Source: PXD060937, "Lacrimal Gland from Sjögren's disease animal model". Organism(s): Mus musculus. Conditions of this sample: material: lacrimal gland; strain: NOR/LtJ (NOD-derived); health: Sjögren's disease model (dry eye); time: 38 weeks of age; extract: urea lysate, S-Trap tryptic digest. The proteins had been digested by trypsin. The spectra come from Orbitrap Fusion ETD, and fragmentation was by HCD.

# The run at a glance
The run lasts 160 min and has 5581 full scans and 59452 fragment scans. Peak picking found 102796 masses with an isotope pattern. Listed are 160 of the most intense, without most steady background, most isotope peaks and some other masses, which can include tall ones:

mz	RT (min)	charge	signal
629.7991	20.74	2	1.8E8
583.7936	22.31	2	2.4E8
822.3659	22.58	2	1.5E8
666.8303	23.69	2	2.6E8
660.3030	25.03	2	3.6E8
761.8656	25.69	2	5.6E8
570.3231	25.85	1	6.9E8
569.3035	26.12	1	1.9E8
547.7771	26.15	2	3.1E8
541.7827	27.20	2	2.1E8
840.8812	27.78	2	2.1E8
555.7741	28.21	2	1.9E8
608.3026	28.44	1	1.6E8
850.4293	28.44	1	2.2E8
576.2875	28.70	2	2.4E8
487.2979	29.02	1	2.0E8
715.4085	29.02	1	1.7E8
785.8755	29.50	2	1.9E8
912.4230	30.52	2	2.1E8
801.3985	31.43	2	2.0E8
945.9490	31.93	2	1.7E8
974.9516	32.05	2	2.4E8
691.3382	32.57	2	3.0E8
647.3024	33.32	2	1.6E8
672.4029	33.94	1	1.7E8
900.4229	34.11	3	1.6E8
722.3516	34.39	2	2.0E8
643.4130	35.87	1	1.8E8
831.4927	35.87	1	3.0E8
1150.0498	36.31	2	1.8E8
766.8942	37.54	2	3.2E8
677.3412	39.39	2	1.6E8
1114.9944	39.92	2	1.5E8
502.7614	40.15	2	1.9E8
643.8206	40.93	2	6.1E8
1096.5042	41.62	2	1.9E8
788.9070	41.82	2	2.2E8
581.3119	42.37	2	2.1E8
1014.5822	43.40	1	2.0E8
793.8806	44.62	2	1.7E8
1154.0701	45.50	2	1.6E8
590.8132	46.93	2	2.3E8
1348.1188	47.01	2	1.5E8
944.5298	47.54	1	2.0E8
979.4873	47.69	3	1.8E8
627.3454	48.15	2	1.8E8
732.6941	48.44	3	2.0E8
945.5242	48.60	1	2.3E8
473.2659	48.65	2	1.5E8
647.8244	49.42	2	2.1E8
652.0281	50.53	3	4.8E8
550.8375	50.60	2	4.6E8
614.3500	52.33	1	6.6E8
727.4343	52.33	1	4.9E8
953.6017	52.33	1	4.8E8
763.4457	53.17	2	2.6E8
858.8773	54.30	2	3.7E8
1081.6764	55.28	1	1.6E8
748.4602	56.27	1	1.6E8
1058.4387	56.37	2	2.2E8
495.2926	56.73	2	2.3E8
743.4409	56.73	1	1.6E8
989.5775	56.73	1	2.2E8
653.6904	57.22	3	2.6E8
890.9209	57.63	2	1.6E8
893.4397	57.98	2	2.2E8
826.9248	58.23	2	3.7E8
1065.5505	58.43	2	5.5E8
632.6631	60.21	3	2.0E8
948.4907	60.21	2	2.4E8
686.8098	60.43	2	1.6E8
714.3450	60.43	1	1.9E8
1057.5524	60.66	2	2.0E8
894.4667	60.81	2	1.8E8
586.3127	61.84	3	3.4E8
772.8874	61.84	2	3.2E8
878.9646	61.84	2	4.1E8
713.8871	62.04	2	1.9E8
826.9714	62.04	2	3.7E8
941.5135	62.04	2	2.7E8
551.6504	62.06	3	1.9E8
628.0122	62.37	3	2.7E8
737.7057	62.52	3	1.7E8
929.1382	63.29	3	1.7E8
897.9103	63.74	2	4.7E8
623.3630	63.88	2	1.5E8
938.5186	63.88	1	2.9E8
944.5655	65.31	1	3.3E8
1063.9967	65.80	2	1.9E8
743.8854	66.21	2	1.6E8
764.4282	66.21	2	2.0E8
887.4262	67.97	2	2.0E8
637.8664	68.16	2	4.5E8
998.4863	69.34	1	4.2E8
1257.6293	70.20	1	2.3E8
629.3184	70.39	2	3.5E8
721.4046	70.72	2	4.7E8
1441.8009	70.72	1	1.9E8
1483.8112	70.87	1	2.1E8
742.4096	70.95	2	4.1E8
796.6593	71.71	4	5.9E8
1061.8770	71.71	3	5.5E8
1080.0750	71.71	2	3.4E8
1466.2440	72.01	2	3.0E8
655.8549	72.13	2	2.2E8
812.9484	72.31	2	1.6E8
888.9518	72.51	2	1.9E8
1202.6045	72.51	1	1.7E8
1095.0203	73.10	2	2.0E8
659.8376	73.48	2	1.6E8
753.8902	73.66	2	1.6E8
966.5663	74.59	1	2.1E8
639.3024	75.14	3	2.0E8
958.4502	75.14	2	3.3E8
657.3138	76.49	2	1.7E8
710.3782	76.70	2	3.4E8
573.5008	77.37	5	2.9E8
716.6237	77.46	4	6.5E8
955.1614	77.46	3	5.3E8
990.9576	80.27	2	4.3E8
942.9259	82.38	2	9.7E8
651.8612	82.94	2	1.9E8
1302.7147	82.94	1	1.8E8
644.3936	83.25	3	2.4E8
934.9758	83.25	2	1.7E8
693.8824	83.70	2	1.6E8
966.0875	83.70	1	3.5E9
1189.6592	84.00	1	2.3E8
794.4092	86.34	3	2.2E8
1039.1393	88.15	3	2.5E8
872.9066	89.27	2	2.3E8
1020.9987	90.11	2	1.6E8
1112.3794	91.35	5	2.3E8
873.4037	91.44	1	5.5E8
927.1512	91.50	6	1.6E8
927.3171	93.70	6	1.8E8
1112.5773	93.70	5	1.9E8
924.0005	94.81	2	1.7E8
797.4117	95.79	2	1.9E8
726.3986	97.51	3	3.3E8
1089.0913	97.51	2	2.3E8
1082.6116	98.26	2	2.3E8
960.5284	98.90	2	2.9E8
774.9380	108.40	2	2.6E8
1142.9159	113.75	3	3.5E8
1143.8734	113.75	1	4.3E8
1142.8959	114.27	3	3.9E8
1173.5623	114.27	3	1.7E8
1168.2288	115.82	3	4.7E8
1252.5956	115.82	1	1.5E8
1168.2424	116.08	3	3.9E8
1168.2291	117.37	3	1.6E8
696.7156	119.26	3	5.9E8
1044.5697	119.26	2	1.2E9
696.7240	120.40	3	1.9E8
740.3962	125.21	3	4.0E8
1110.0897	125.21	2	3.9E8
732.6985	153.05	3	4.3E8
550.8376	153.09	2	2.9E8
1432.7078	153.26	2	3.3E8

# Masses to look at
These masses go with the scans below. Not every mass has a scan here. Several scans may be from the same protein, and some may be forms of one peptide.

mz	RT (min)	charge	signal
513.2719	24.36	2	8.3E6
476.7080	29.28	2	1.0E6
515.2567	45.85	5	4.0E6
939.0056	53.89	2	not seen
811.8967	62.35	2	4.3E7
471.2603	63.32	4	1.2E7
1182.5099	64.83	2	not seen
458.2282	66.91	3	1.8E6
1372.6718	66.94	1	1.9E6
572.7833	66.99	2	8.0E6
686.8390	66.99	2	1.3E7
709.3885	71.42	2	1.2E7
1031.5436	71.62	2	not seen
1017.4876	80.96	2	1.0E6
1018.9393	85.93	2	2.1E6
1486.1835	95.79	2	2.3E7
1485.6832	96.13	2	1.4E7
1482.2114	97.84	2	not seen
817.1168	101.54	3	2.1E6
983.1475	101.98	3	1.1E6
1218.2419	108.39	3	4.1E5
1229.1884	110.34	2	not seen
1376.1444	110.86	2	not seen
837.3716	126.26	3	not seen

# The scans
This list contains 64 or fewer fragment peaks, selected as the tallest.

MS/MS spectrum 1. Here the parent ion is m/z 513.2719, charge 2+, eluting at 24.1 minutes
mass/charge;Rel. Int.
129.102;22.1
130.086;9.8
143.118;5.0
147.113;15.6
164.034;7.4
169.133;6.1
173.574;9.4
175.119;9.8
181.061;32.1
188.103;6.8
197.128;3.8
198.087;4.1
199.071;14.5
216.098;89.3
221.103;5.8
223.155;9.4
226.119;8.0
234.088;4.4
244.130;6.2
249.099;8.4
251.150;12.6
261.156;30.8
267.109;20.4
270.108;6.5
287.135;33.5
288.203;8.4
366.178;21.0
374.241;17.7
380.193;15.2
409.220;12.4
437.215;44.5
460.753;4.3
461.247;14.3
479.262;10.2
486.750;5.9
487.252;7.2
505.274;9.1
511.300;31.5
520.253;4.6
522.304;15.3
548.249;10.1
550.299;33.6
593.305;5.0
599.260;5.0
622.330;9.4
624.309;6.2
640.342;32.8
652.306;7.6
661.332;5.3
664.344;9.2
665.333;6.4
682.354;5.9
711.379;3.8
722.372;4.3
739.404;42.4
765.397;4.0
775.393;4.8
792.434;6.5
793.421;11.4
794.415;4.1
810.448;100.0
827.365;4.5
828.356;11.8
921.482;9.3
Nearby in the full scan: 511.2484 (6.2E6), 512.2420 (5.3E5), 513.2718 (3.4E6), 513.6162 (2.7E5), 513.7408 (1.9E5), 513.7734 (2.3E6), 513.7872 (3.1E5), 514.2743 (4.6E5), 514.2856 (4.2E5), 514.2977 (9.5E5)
Likeliest peptide: SQAVEHINK [very high]
Protein: Alpha-enolase (Eno1, P17182)
Explained peaks: y1-H2O (129.102); y1-NH3 (130.086); y1 (147.113); a2 (188.103); b2-H2O (198.087); b2-NH3 (199.071); b2 (216.098); int. HI-CO (223.155); y2-NH3 (244.130); int. EH-H2O (249.099); int. HI (251.150); y2 (261.156); int. EH (267.109); b3-NH3 (270.108); b3 (287.135); int. VEH (366.178); y3 (374.241); int. EHI (380.193); int. AVEH (437.215); y8-H2O 2+ (460.753); y8-NH3 2+ (461.247); int. VEHI (479.262); y4 (511.300); y5-H2O (622.330); a6 (624.309); y5 (640.342); b6 (652.306); y6 (739.404); b7 (765.397); y7-H2O (792.434); y7-NH3 (793.421); y7 (810.448); y8-NH3 (921.482)

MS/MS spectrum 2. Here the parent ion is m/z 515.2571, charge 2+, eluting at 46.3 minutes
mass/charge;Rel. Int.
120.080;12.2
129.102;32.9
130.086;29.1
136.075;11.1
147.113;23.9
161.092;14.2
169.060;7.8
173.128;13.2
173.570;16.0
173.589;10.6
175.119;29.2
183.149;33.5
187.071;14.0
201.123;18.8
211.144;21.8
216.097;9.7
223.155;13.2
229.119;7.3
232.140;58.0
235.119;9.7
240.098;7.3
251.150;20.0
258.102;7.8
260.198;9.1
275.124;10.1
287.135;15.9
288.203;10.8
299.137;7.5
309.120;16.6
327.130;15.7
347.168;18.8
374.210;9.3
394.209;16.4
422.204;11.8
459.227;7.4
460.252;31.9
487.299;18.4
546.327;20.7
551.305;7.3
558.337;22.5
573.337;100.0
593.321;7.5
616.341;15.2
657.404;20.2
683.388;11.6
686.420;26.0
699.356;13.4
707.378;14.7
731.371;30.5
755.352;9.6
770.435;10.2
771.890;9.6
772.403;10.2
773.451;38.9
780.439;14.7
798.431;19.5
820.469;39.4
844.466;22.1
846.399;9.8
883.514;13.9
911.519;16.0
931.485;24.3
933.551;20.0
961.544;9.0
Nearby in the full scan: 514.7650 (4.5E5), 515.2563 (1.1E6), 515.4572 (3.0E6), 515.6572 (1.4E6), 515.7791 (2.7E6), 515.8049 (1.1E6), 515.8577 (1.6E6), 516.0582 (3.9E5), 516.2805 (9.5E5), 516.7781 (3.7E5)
Likeliest peptide: GGPSGATAGAAGR [high]
Protein: Proline-rich protein 12 (Prr12, E9PYL2)
Explained peaks: y1 (175.119); y2 (232.140); b4 (299.137); y4 (374.210); y9 (731.371)
Apparently also in the isolation window: EGASILLDGR [z=2] - b2 (187.071); y3 (347.168); y4 (460.252); y5 (573.337); y6 (686.420); y7 (773.451)

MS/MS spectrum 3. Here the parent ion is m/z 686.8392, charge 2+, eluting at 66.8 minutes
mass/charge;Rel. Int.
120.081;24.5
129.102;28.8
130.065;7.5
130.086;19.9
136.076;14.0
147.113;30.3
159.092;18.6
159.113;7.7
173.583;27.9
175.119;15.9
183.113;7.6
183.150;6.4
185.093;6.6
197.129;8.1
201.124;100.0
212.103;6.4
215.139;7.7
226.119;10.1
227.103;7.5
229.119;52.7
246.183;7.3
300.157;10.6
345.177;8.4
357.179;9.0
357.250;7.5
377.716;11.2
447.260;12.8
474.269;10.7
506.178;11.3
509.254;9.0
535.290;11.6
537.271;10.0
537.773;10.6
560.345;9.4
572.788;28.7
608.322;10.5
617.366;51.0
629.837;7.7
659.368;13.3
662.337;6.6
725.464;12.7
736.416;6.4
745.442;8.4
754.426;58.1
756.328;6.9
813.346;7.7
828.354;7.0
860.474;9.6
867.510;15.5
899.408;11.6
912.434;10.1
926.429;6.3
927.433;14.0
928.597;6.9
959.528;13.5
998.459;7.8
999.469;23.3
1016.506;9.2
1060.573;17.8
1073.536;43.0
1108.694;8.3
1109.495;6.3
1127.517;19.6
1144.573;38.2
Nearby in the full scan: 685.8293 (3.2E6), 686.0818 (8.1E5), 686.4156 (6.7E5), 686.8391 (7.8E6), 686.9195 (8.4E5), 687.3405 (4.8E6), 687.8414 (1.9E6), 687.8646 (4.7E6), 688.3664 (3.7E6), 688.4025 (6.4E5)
Likeliest peptide: DLAGC[+45.9877]IHGLSNVK [very high]
Protein: Isocitrate dehydrogenase [NADP], mitochondrial (Idh2, P54071)
Explained peaks: y1-H2O (129.102); y1-NH3 (130.086); y1 (147.113); a2 (201.124); b2 (229.119); y2 (246.183); b3 (300.157); b4 (357.179); y7 2+ (377.716); y4 (447.260); b5 (506.178); y10 2+ (537.271); y10 2+ 13C (537.773); y5 (560.345); y11 2+ (572.788); y6 (617.366); y7-H2O (736.416); y7 (754.426); b7 (756.328); b8 (813.346); y8 (867.510); b9 (926.429); y9-NH3 (999.469); y9 (1016.506); y10 (1073.536); b11-H2O (1109.495); b11 (1127.517); y11 (1144.573)

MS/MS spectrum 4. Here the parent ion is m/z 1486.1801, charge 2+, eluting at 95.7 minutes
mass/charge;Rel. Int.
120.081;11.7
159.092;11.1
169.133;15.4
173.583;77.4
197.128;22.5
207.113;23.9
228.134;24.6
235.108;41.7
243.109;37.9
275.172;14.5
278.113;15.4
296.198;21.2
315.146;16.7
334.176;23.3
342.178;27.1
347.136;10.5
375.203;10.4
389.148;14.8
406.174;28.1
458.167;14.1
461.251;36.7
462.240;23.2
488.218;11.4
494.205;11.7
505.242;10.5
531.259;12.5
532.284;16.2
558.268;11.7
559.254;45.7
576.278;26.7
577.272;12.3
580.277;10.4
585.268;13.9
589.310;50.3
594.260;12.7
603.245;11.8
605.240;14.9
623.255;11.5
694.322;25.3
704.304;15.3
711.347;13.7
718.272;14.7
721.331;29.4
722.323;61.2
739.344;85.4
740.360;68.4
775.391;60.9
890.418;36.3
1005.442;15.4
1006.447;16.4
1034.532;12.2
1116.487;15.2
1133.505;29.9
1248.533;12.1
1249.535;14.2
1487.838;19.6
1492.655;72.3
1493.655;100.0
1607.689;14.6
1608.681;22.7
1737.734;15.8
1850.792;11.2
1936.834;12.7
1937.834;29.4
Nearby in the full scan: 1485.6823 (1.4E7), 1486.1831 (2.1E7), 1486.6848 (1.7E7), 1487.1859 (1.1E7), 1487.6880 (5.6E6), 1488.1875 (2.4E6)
Likeliest peptide: SFVQNYPVVSIEDPFDQDDWGAWQK as its M+1 isotope [high]
Protein: Alpha-enolase (Eno1, P17182)
Explained peaks: imm. F (120.081); imm. W (159.092); int. PV-CO (169.133); int. PV (197.128); a2 (207.113); int. VQ (228.134); b2 (235.108); int. QN (243.109); y2 (275.172); int. NY (278.113); int. PVV (296.198); int. WQ (315.146); b3 (334.176); int. VQN (342.178); int. FVQ (375.203); int. QNY (406.174); y3 (461.251); b4 (462.240); int. PFDQ (488.218); int. VQNY (505.242); y4 (532.284); b5-H2O (558.268); b5-NH3 (559.254); b5 (576.278); y5 (589.310); int. PFDQD (603.245); a6 (711.347); int. PFDQDD (718.272); b6-H2O (721.331); b6-NH3 (722.323); b6 (739.344); y6 (775.391); y7 (890.418); y8 (1005.442); y8 13C (1006.447); b9 (1034.532); y9-NH3 (1116.487); y9 (1133.505); y10 (1248.533); y10 13C (1249.535); y12 (1492.655); y12 13C (1493.655); y13 (1607.689); y13 13C (1608.681); y16 (1936.834); y16 13C (1937.834)

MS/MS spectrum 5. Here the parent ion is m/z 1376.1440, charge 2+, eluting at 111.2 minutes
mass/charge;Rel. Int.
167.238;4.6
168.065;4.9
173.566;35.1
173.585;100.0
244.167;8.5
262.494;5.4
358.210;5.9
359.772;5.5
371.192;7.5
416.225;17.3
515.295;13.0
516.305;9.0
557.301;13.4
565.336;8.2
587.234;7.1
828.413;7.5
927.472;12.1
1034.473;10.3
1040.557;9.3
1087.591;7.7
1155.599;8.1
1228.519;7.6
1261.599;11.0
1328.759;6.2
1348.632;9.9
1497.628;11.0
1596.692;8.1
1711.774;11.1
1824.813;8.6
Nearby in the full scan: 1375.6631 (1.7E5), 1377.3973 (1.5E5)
Likeliest peptide: IKDVENEVLDVC[+45.9877]SQVC[+45.9877]QSLAQNPK [high]
Protein: Predicted gene 12888 (Gm12888, Q3UW77)
Explained peaks: y2 (244.167); y3 (358.210); y5 (557.301); b7 (828.413); b8 (927.472); y9 (1034.473); b9 (1040.557); b10 (1155.599); y11 (1261.599); y12 (1348.632); y13 (1497.628); y14 (1596.692); y16 (1824.813)

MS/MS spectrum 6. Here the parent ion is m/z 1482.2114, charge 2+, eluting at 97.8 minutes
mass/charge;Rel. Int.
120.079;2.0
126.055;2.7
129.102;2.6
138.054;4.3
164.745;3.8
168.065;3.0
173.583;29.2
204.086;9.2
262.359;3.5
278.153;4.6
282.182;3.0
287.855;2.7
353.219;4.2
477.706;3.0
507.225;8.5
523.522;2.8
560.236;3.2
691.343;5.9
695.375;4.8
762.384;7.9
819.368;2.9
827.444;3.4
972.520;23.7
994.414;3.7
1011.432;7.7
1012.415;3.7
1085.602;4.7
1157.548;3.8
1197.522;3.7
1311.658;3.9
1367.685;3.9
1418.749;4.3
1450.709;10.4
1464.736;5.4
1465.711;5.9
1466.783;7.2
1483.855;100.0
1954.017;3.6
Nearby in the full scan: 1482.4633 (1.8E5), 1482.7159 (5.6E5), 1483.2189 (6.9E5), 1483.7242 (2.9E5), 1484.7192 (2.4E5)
Likeliest peptide: DYLM[+15.9949]STHFWGPVANWGLPIAAINDMK [high]
Protein: Mitochondrial pyruvate carrier 1 (Mpc1, P63030)
Explained peaks: imm. F (120.079); y1-H2O (129.102); y2 (278.153); int. PIA (282.182); int. PIAA (353.219); y4 (507.225); y6 (691.343); y7 (762.384); y9 (972.520); b8 (1011.432); y10 (1085.602); b9 (1197.522); y12-NH3 (1311.658)

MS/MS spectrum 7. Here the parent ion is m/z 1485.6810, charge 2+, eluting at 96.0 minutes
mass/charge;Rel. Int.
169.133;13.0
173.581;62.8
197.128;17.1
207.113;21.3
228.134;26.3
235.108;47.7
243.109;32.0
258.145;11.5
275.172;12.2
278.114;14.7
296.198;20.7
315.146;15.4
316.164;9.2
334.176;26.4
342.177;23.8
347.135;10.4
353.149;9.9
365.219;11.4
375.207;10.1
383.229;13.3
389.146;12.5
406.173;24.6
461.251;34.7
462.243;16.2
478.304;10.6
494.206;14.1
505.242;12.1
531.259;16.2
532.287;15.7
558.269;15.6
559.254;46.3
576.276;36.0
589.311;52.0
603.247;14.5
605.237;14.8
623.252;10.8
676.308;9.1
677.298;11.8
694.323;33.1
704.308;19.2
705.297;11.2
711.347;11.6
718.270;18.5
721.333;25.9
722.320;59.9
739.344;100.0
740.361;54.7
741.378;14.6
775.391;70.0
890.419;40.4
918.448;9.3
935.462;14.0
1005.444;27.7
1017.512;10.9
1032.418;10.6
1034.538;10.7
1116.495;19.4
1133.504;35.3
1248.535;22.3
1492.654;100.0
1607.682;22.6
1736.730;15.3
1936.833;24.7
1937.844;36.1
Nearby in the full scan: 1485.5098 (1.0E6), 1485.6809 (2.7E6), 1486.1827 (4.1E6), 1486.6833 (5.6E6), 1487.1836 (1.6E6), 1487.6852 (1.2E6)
Likeliest peptide: SFVQNYPVVSIEDPFDQDDWGAWQK [very high]
Protein: Alpha-enolase (Eno1, P17182)
Explained peaks: int. PV-CO (169.133); int. PV (197.128); a2 (207.113); int. VQ (228.134); b2 (235.108); int. QN (243.109); y2-NH3 (258.145); y2 (275.172); int. NY (278.114); int. PVV (296.198); int. WQ (315.146); b3-H2O (316.164); b3 (334.176); int. VQN (342.177); int. FVQ (375.207); int. PVVS (383.229); int. QNY (406.173); y3 (461.251); int. VQNY (505.242); y4 (532.287); b5-H2O (558.269); b5-NH3 (559.254); b5 (576.276); y5 (589.311); a6 (711.347); int. PFDQDD (718.270); b6-H2O (721.333); b6-NH3 (722.320); b6 (739.344); y6 (775.391); y7 (890.419); b8-NH3 (918.448); b8 (935.462); y8 (1005.444); b9-NH3 (1017.512); b9 (1034.538); y9 (1133.504); y10 (1248.535); y12 (1492.654); y13 (1607.682); y14 (1736.730); y16 (1936.833); y16 13C (1937.844)

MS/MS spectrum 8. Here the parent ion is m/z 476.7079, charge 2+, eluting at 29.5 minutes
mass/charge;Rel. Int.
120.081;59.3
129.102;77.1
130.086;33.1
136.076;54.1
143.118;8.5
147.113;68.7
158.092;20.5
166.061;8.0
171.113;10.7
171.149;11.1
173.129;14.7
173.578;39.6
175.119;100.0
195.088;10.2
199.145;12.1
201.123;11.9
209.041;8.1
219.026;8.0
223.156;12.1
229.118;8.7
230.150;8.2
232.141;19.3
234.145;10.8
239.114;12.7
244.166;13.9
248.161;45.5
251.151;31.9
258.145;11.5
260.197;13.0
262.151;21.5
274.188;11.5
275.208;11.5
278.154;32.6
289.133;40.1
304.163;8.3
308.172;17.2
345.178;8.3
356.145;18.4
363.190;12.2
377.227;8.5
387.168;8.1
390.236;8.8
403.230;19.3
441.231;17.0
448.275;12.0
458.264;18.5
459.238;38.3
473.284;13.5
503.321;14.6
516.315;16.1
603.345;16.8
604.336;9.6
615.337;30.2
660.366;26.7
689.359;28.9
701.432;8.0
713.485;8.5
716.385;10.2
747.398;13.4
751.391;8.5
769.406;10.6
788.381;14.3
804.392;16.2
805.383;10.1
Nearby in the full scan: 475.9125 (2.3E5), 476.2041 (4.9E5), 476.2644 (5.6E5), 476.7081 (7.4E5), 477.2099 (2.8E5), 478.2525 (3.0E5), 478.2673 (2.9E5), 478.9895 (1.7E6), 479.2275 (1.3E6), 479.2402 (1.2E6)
Likeliest peptide: C[+45.9877]STPEEIK [high]
Protein: Destrin (Dstn, Q9R0P5)
Explained peaks: y1-H2O (129.102); y1-NH3 (130.086); y1 (147.113); a2 (209.041); b2-H2O (219.026); y2 (260.197); y5 2+ (308.172); y5 (615.337); y6 (716.385)

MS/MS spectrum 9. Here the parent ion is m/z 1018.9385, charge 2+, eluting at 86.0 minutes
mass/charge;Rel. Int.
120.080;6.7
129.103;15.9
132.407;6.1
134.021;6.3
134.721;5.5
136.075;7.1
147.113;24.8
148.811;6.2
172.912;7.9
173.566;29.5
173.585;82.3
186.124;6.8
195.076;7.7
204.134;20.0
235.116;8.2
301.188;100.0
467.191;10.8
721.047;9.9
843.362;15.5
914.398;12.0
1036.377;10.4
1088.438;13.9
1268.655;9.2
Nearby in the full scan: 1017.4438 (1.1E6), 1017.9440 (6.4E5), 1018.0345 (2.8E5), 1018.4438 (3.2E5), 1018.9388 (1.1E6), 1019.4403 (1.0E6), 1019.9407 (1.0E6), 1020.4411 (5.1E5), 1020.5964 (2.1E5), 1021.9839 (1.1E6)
Likeliest peptide: NPDGTMNLMNWEC[+45.9877]AIPGK [high]
Protein: SUMO-conjugating enzyme UBC9 (Ube2i, P63280)
Explained peaks: y1-H2O (129.103); y1 (147.113); y2-H2O (186.124); b2-NH3 (195.076); y2 (204.134); y3 (301.188); b5-H2O (467.191); b8 (843.362); b10 (1088.438)

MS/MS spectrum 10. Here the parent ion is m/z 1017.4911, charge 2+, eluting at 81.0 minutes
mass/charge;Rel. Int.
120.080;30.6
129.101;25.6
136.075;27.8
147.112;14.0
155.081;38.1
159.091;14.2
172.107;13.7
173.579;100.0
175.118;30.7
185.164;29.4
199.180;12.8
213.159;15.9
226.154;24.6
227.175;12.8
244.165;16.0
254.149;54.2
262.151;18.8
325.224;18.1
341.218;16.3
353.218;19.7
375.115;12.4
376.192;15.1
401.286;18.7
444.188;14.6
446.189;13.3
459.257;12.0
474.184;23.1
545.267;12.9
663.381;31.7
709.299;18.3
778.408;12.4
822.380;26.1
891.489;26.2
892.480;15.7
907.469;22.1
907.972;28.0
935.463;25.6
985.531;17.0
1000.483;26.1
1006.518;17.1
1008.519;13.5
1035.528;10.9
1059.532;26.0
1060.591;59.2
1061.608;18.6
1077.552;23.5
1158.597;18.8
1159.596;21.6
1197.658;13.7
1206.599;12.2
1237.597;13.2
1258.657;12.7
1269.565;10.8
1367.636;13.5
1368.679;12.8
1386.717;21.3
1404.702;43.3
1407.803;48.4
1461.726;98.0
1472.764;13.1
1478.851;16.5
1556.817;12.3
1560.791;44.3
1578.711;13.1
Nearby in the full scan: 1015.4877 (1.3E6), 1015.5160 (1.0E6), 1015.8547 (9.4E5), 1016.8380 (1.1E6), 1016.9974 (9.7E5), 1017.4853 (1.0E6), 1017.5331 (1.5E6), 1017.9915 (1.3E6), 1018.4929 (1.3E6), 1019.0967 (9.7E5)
Likeliest peptide: C[+45.9877]APGVVGPTEADIDFDIIR [very high]
Protein: Filamin-A (Flna, Q8BTM8)
Explained peaks: imm. F (120.080); y1 (175.118); int. PGV (254.149); int. PGVV (353.218); b4 (375.115); y3 (401.286); a5 (446.189); b5 (474.184); y5 (663.381); y6 (778.408); y7 (891.489); y17 2+ (907.469); y17 2+ 13C (907.972); y8 (1006.518); y9 (1077.552); y10 (1206.599); y12 (1404.702); y13 (1461.726); y14 (1560.791)

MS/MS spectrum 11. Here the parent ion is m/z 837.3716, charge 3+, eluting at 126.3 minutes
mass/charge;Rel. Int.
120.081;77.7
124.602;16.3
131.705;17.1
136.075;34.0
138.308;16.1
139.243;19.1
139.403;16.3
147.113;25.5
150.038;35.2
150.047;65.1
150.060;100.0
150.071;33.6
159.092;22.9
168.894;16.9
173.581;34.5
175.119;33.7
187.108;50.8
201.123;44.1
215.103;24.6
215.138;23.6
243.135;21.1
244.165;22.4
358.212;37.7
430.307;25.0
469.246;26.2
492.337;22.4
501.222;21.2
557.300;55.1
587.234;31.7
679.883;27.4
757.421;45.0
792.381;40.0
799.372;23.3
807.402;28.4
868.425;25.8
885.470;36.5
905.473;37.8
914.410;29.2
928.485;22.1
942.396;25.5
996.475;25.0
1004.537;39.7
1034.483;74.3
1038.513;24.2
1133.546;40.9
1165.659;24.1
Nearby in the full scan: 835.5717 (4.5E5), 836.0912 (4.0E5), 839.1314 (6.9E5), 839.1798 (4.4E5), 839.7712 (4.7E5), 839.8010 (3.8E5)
Against scan 5, the neutral mass is about 241.18 Da lighter. The peaks in common include that scan's y2, y3, y5 and y9. Shifted by that mass: that scan's b7 to 587.234 (b5 here), b9 to 799.372 (b7 here), b10 to 914.410 (b8 here).
Likeliest peptide: DVENEVLDVC[+45.9877]SQVC[+45.9877]QSLAQNPK [very high]
Protein: Predicted gene 12888 (Gm12888, Q3UW77)
Explained peaks: y1 (147.113); a2 (187.108); b2 (215.103); y2 (244.165); y3 (358.212); y4-NH3 (469.246); y5 (557.300); b5 (587.234); y7 (757.421); b7 (799.372); y8 (885.470); b8 (914.410); y9 (1034.483); y10 (1133.546)

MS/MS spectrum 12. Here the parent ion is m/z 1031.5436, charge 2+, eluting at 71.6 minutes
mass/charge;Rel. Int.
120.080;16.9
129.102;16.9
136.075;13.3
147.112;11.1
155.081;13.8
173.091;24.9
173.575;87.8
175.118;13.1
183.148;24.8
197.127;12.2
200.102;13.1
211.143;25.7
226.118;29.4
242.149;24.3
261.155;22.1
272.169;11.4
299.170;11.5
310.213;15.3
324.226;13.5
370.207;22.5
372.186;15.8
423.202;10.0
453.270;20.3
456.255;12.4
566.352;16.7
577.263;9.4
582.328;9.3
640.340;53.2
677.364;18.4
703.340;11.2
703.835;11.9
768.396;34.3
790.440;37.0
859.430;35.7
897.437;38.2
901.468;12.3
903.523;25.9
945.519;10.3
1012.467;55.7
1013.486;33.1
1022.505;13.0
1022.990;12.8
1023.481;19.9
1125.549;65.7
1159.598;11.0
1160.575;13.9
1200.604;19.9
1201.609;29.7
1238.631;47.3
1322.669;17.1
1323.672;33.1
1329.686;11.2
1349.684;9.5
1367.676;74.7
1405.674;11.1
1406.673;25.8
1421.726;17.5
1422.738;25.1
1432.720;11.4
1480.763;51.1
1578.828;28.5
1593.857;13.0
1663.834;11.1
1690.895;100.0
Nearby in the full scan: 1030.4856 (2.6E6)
Likeliest peptide: ATAQPIIEILDEQPSPSPR [very high]
Protein: Sp110 nuclear body protein (Sp110, Q8BVK9)
Explained peaks: b2-H2O (155.081); b2 (173.091); y1 (175.118); int. PI-CO (183.148); int. AQ (200.102); int. PI (211.143); b3-H2O (226.118); y2 (272.169); int. PII (324.226); b4 (372.186); int. PIIE (453.270); y4 (456.255); int. PIIEI (566.352); b6 (582.328); y6 (640.340); y7 (768.396); y8 (897.437); y16-NH3 2+ (901.468); y9 (1012.467); y10 (1125.549); y11 (1238.631); y12 (1367.676); b13 (1422.738); y13 (1480.763); y14 (1593.857); y15 (1690.895)

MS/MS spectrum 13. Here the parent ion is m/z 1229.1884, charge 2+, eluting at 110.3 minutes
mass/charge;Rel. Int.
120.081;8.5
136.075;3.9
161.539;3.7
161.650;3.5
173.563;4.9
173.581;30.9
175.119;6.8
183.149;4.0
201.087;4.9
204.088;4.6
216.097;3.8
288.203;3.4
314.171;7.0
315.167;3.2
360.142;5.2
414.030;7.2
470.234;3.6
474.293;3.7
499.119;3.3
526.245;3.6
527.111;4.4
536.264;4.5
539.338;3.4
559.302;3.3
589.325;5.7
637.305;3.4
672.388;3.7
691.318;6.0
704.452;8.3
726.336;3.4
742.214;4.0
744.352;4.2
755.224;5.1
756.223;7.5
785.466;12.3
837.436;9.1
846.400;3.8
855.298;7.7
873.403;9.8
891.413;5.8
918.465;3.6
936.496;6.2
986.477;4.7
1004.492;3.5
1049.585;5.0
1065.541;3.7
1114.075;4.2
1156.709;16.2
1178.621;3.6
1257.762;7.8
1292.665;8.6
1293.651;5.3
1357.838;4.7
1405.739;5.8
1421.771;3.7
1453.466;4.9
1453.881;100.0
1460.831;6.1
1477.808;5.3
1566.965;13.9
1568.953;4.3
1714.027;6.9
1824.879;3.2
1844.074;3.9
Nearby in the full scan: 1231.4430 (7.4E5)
Likeliest peptide: AELATEEFLPVTPILEGFVILR [high]
Protein: 26S proteasome non-ATPase regulatory subunit 2 (Psmd2, Q8VDM4)
Explained peaks: imm. F (120.081); y1 (175.119); b2 (201.087); y2 (288.203); b3 (314.171); int. TEE (360.142); y6 (704.452); b7-H2O (726.336); b8-H2O (873.403); b8 (891.413); b9-H2O (986.477); b9 (1004.492); y10 (1156.709); y11 (1257.762); y13 (1453.881); y14 (1566.965); y15 (1714.027)

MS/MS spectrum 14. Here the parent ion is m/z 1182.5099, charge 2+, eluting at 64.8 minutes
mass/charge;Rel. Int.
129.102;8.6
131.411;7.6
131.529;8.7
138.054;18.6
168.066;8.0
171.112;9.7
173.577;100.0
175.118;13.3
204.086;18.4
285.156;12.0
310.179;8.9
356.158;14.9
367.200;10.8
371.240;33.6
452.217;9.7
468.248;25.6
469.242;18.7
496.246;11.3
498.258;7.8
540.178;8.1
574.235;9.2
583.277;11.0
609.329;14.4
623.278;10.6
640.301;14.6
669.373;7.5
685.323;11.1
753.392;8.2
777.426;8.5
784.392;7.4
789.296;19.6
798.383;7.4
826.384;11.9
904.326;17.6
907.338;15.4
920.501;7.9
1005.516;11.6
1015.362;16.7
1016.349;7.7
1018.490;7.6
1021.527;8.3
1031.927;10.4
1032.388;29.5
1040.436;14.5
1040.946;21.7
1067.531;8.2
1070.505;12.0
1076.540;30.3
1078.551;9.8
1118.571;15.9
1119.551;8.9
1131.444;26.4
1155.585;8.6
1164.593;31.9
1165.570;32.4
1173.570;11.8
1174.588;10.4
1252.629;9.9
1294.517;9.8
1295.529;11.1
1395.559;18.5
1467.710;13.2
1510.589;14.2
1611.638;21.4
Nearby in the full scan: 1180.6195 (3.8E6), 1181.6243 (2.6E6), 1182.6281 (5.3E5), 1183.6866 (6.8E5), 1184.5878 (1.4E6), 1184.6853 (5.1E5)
Likeliest peptide: VANPSGNLTDTYVQDC[+45.9877]GDGTYK [very high]
Protein: Filamin-A (Flna, Q8BTM8)
Explained peaks: y1-H2O (129.102); b2 (171.112); b3 (285.156); y2 (310.179); int. NPSG (356.158); b5-NH3 (452.217); y4 (468.248); b5 (469.242); y5 (583.277); b7-NH3 (623.278); b7 (640.301); b8 (753.392); y7 (789.296); y8 (904.326); y9-NH3 (1015.362); y19-NH3 2+ (1031.927); y9 (1032.388); y19 2+ (1040.436); y19 2+ 13C (1040.946); b11 (1070.505); y10 (1131.444); y11 (1294.517); y11 13C (1295.529); y12 (1395.559); y13 (1510.589); y14 (1611.638)

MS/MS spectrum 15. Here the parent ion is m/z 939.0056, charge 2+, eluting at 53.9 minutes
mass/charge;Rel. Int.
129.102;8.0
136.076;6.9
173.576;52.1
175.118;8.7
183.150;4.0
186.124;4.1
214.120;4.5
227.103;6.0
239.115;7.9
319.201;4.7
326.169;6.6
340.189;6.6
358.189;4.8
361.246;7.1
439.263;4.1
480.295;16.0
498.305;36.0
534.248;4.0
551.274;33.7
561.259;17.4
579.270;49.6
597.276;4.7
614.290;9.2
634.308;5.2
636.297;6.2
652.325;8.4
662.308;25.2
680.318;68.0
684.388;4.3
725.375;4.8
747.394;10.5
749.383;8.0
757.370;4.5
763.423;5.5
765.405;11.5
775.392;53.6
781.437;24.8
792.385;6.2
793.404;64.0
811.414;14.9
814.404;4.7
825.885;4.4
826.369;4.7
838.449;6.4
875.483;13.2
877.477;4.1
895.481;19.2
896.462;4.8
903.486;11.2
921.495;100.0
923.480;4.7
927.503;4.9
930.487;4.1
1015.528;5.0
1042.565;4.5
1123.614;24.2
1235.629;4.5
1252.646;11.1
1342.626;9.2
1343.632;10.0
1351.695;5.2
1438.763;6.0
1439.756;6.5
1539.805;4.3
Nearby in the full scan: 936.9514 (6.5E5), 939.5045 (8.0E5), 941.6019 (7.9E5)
Likeliest peptide: LPEVSVEPVLTVHSENK [high]
Protein: Pinin (Pnn, O35691)
Explained peaks: y1-H2O (129.102); a2 (183.150); b3 (340.189); b4 (439.263); y5 (614.290); y7 (814.404); y8 (927.503); parent-NH3 2+ (930.487); y10 (1123.614); y11-NH3 (1235.629); y11 (1252.646); y12 (1351.695); y13 (1438.763); y13 13C (1439.756)

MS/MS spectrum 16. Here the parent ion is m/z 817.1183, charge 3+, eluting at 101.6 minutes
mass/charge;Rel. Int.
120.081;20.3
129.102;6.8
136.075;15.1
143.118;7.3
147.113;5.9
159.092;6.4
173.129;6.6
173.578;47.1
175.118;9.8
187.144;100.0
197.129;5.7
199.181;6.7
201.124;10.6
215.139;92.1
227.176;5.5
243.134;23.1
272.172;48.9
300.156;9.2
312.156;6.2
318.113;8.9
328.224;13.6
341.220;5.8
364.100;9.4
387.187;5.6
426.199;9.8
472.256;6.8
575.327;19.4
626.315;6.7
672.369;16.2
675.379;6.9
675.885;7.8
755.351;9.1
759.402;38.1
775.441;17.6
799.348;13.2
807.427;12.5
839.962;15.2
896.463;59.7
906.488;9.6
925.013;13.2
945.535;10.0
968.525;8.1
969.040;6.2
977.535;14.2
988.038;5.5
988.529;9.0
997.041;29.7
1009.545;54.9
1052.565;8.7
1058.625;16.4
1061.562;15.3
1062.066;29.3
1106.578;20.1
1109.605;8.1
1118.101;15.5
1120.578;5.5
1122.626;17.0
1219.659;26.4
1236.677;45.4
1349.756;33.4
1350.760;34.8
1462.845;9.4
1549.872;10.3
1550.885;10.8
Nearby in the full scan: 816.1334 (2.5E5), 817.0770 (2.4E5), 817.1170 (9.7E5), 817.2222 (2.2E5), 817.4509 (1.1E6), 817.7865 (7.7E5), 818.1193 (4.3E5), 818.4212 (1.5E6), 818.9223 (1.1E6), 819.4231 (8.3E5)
Likeliest peptide: TLLEGSGLESIINIIHSSLAEPR [very high]
Protein: Fatty acid synthase (Fasn, P19096)
Explained peaks: int. SI-CO (173.129); y1 (175.118); a2 (187.144); b2-H2O (197.129); int. LL-CO (199.181); int. SI (201.124); b2 (215.139); int. LL (227.176); int. LE (243.134); y2 (272.172); int. LEG (300.156); b3 (328.224); int. IIN (341.220); int. LEGS (387.187); y4 (472.256); y6 (672.369); y12 2+ (675.379); y12 2+ 13C (675.885); y7 (759.402); y14 2+ (775.441); y15 2+ (839.962); y8 (896.463); y17 2+ (925.013); y18 2+ (968.525); y19-H2O 2+ (988.038); y19-NH3 2+ (988.529); y19 2+ (997.041); y9 (1009.545); y20-H2O 2+ (1052.565); y20 2+ (1061.562); y20 2+ 13C (1062.066); y21-NH3 2+ (1109.605); y21 2+ (1118.101); y10 (1122.626); y11-NH3 (1219.659); y11 (1236.677); y12 (1349.756); y12 13C (1350.760); y13 (1462.845); y14 (1549.872); y14 13C (1550.885)

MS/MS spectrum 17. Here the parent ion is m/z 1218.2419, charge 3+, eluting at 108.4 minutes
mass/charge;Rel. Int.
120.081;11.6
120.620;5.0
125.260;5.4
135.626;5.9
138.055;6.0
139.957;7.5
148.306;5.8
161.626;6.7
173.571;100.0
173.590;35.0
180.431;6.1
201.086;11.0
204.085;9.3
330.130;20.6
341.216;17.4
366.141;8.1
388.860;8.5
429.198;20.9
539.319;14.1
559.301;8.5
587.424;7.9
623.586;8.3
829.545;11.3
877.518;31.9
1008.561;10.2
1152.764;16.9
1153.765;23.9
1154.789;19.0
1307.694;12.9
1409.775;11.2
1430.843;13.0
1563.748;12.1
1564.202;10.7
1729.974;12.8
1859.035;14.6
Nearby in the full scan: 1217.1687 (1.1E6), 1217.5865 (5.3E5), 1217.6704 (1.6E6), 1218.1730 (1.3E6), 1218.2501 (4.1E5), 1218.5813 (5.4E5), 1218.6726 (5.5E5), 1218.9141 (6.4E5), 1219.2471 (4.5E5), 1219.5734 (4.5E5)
Likeliest peptide: AEEVVPPAMYQFSQYVC[+45.9877]QQTGLEMPQLPTPPK [high]
Protein: MICOS complex subunit MIC13 (Micos13, Q8R404)
Explained peaks: imm. F (120.081); b2 (201.086); b3 (330.130); y3 (341.216); b4 (429.198); y5 (539.319); y8 (877.518); y9 (1008.561); y12 (1307.694)

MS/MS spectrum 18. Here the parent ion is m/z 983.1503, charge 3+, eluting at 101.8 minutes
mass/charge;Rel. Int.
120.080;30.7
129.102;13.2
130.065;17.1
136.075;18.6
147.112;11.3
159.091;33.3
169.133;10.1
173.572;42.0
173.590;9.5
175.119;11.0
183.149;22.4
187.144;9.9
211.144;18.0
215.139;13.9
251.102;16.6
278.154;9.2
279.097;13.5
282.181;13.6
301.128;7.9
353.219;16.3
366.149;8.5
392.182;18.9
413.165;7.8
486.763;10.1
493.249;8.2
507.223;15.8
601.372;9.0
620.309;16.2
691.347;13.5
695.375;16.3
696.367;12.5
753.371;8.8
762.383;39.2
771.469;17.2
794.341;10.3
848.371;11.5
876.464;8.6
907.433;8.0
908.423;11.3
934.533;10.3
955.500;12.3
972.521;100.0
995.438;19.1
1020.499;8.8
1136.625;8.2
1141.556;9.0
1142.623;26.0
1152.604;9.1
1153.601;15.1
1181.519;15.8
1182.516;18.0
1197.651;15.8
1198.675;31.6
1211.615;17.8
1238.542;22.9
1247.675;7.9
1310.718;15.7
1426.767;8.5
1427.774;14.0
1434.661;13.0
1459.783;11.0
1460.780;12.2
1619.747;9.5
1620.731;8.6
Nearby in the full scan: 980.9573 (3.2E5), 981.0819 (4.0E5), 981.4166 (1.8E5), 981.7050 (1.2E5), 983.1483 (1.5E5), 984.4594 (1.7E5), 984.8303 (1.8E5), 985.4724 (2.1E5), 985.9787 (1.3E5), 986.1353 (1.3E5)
Compared with scan 6, the neutral mass is about 15.98 Da lighter. Shared peaks include scan 6's y2, y4, y6, y7 and y9. Shifted by that mass: scan 6's b8 to 995.438, b9 to 1181.519.
Likeliest peptide: DYLMSTHFWGPVANWGLPIAAINDMK [very high]
Protein: Mitochondrial pyruvate carrier 1 (Mpc1, P63030)
Explained peaks: imm. F (120.080); y1-H2O (129.102); imm. Y (136.075); y1 (147.112); imm. W (159.091); int. LP-CO (183.149); int. LP (211.144); a2 (251.102); y2 (278.154); b2 (279.097); int. PIA (282.181); int. NW (301.128); int. PIAA (353.219); b3 (392.182); y9 2+ (486.763); y4 (507.223); y5 (620.309); y6 (691.347); y7 (762.383); b7 (848.371); y9-NH3 (955.500); y9 (972.521); b8 (995.438); y11 (1142.623); b9 (1181.519); b9 13C (1182.516); b10 (1238.542); y12-H2O (1310.718); b12 (1434.661); b14 (1619.747)

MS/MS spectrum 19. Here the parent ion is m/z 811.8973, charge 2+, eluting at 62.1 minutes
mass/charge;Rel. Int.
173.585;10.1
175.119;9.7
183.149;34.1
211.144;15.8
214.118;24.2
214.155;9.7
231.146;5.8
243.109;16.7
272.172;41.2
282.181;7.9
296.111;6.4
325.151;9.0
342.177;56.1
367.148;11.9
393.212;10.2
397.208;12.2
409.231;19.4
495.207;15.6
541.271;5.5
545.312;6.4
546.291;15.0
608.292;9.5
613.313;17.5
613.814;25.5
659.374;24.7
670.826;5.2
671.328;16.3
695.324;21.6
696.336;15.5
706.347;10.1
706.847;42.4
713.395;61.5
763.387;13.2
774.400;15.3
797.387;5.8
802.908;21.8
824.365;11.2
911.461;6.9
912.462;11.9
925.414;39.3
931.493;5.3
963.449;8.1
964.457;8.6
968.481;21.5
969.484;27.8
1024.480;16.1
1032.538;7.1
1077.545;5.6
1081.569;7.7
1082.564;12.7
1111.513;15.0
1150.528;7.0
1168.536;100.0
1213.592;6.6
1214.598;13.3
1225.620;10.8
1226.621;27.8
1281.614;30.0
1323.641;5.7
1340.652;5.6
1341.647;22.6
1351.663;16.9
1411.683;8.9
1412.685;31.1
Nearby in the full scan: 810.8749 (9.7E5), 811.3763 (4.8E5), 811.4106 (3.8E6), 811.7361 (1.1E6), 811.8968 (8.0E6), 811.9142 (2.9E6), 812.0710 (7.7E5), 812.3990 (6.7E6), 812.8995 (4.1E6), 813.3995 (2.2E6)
Likeliest peptide: VNQIGSVTESLQAC[+45.9877]K [high]; or VNQIGSVTESIQAC[+45.9877]K [very low]
Protein: Alpha-enolase (Eno1, P17182) (or a close relative)
Explained peaks (best match): b2 (214.118); y2 (296.111); b3-NH3 (325.151); b3 (342.177); y3 (367.148); y4 (495.207); y5 (608.292); y6 (695.324); y13-H2O 2+ (696.336); y7 (824.365); y8 (925.414); y9 (1024.480); y10 (1111.513); y11-H2O (1150.528); y11 (1168.536); y12 (1281.614)

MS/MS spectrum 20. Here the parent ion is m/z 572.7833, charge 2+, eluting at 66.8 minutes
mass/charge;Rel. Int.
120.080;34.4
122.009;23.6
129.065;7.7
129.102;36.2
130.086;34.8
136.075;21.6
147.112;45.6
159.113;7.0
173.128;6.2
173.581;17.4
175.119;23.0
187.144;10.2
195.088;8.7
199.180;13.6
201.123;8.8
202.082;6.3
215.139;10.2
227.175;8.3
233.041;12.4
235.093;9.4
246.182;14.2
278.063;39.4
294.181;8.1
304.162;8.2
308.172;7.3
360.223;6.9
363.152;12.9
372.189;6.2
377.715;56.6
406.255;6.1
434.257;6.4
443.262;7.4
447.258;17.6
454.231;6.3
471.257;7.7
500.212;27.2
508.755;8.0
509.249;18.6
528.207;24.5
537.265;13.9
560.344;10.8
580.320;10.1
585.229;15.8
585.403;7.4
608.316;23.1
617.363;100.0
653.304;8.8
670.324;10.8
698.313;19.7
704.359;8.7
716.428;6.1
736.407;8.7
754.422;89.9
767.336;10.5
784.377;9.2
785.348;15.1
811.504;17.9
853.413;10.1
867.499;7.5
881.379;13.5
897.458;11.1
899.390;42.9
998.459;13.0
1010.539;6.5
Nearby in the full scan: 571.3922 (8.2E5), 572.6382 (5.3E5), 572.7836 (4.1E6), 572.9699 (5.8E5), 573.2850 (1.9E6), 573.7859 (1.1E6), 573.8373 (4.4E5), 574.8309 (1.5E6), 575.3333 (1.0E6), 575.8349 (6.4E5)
Compared with scan 3, the neutral mass is about 228.11 Da lighter. The two peak together, so the shorter may have broken off the longer in the ion source. Recurring here: that scan's y2, y4, y5, y6, y7, y7 2+, y8 and y10 2+. Shifted by that mass: that scan's b4 to 129.065 (b2 here), b5 to 278.063 (b3 here), b7 to 528.207 (b5 here), b8 to 585.229 (b6 here), b9 to 698.313 (b7 here).
Likeliest peptide: AGC[+45.9877]IHGLSNVK [very high]
Protein: Isocitrate dehydrogenase [NADP], mitochondrial (Idh2, P54071)
Explained peaks: b2 (129.065); y1-H2O (129.102); y1-NH3 (130.086); y1 (147.112); int. LS-CO (173.128); int. HG (195.088); int. LS (201.123); int. SN (202.082); y2 (246.182); b3 (278.063); int. IHG (308.172); y3 (360.223); int. GLSN (372.189); y7 2+ (377.715); y8 2+ (434.257); y4 (447.258); a5 (500.212); y9 2+ (508.755); b5 (528.207); y10 2+ (537.265); y5 (560.344); b6 (585.229); y6 (617.363); b7 (698.313); y7-H2O (736.407); y7 (754.422); b8-H2O (767.336); b8 (785.348); y8 (867.499); b9-H2O (881.379); b9 (899.390); b10 (998.459)

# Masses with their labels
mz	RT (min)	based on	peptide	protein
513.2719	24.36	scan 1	SQAVEHINK	Eno1
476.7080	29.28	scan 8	C[+45.9877]STPEEIK	Dstn
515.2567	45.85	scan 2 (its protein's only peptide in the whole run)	GGPSGATAGAAGR	Prr12 (rests on one peptide)
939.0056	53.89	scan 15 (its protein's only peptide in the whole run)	LPEVSVEPVLTVHSENK	Pnn (rests on one peptide)
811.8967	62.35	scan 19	VNQIGSVTESLQAC[+45.9877]K	Eno1 (or a close relative)
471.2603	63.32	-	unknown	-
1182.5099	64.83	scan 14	VANPSGNLTDTYVQDC[+45.9877]GDGTYK	Flna
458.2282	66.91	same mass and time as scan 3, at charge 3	DLAGC[+45.9877]IHGLSNVK	Idh2
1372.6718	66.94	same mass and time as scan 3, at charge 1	DLAGC[+45.9877]IHGLSNVK	Idh2
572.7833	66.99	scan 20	AGC[+45.9877]IHGLSNVK	Idh2
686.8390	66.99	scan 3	DLAGC[+45.9877]IHGLSNVK	Idh2
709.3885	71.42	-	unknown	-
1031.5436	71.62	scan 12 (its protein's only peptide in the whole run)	ATAQPIIEILDEQPSPSPR	Sp110 (rests on one peptide)
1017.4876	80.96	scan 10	C[+45.9877]APGVVGPTEADIDFDIIR	Flna
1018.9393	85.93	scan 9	NPDGTMNLMNWEC[+45.9877]AIPGK	Ube2i
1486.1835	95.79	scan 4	SFVQNYPVVSIEDPFDQDDWGAWQK as its M+1 isotope	Eno1
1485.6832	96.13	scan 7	SFVQNYPVVSIEDPFDQDDWGAWQK	Eno1
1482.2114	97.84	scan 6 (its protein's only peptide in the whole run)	DYLM[+15.9949]STHFWGPVANWGLPIAAINDMK	Mpc1 (rests on one peptide)
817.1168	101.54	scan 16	TLLEGSGLESIINIIHSSLAEPR	Fasn
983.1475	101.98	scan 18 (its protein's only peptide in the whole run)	DYLMSTHFWGPVANWGLPIAAINDMK	Mpc1 (rests on one peptide)
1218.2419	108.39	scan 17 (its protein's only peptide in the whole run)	AEEVVPPAMYQFSQYVC[+45.9877]QQTGLEMPQLPTPPK	Micos13 (rests on one peptide)
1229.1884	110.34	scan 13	AELATEEFLPVTPILEGFVILR	Psmd2
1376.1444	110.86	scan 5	IKDVENEVLDVC[+45.9877]SQVC[+45.9877]QSLAQNPK	Predicted gene 12888 (Q3UW77)
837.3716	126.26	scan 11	DVENEVLDVC[+45.9877]SQVC[+45.9877]QSLAQNPK	Predicted gene 12888 (Q3UW77)

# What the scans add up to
- Scans 1, 4, 7 and 19: 3 peptides of Alpha-enolase (Eno1, P17182). These scans cover residues 63-71, 282-306 and 344-358 of its 434 residues. 1 of the peptides could also come from a close relative.
- Scans 3 and 20: 2 peptides of Isocitrate dehydrogenase [NADP], mitochondrial (Idh2, P54071). These scans cover residues 414-426 of its 452 residues.
- Scans 5 and 11: 2 peptides of Predicted gene 12888 (Gm12888, Q3UW77). These scans cover residues 76-99 of its 119 residues.
- Scans 10 and 14: 2 peptides of Filamin-A (Flna, Q8BTM8). These scans cover residues 810-828 and 1297-1318 of its 2647 residues.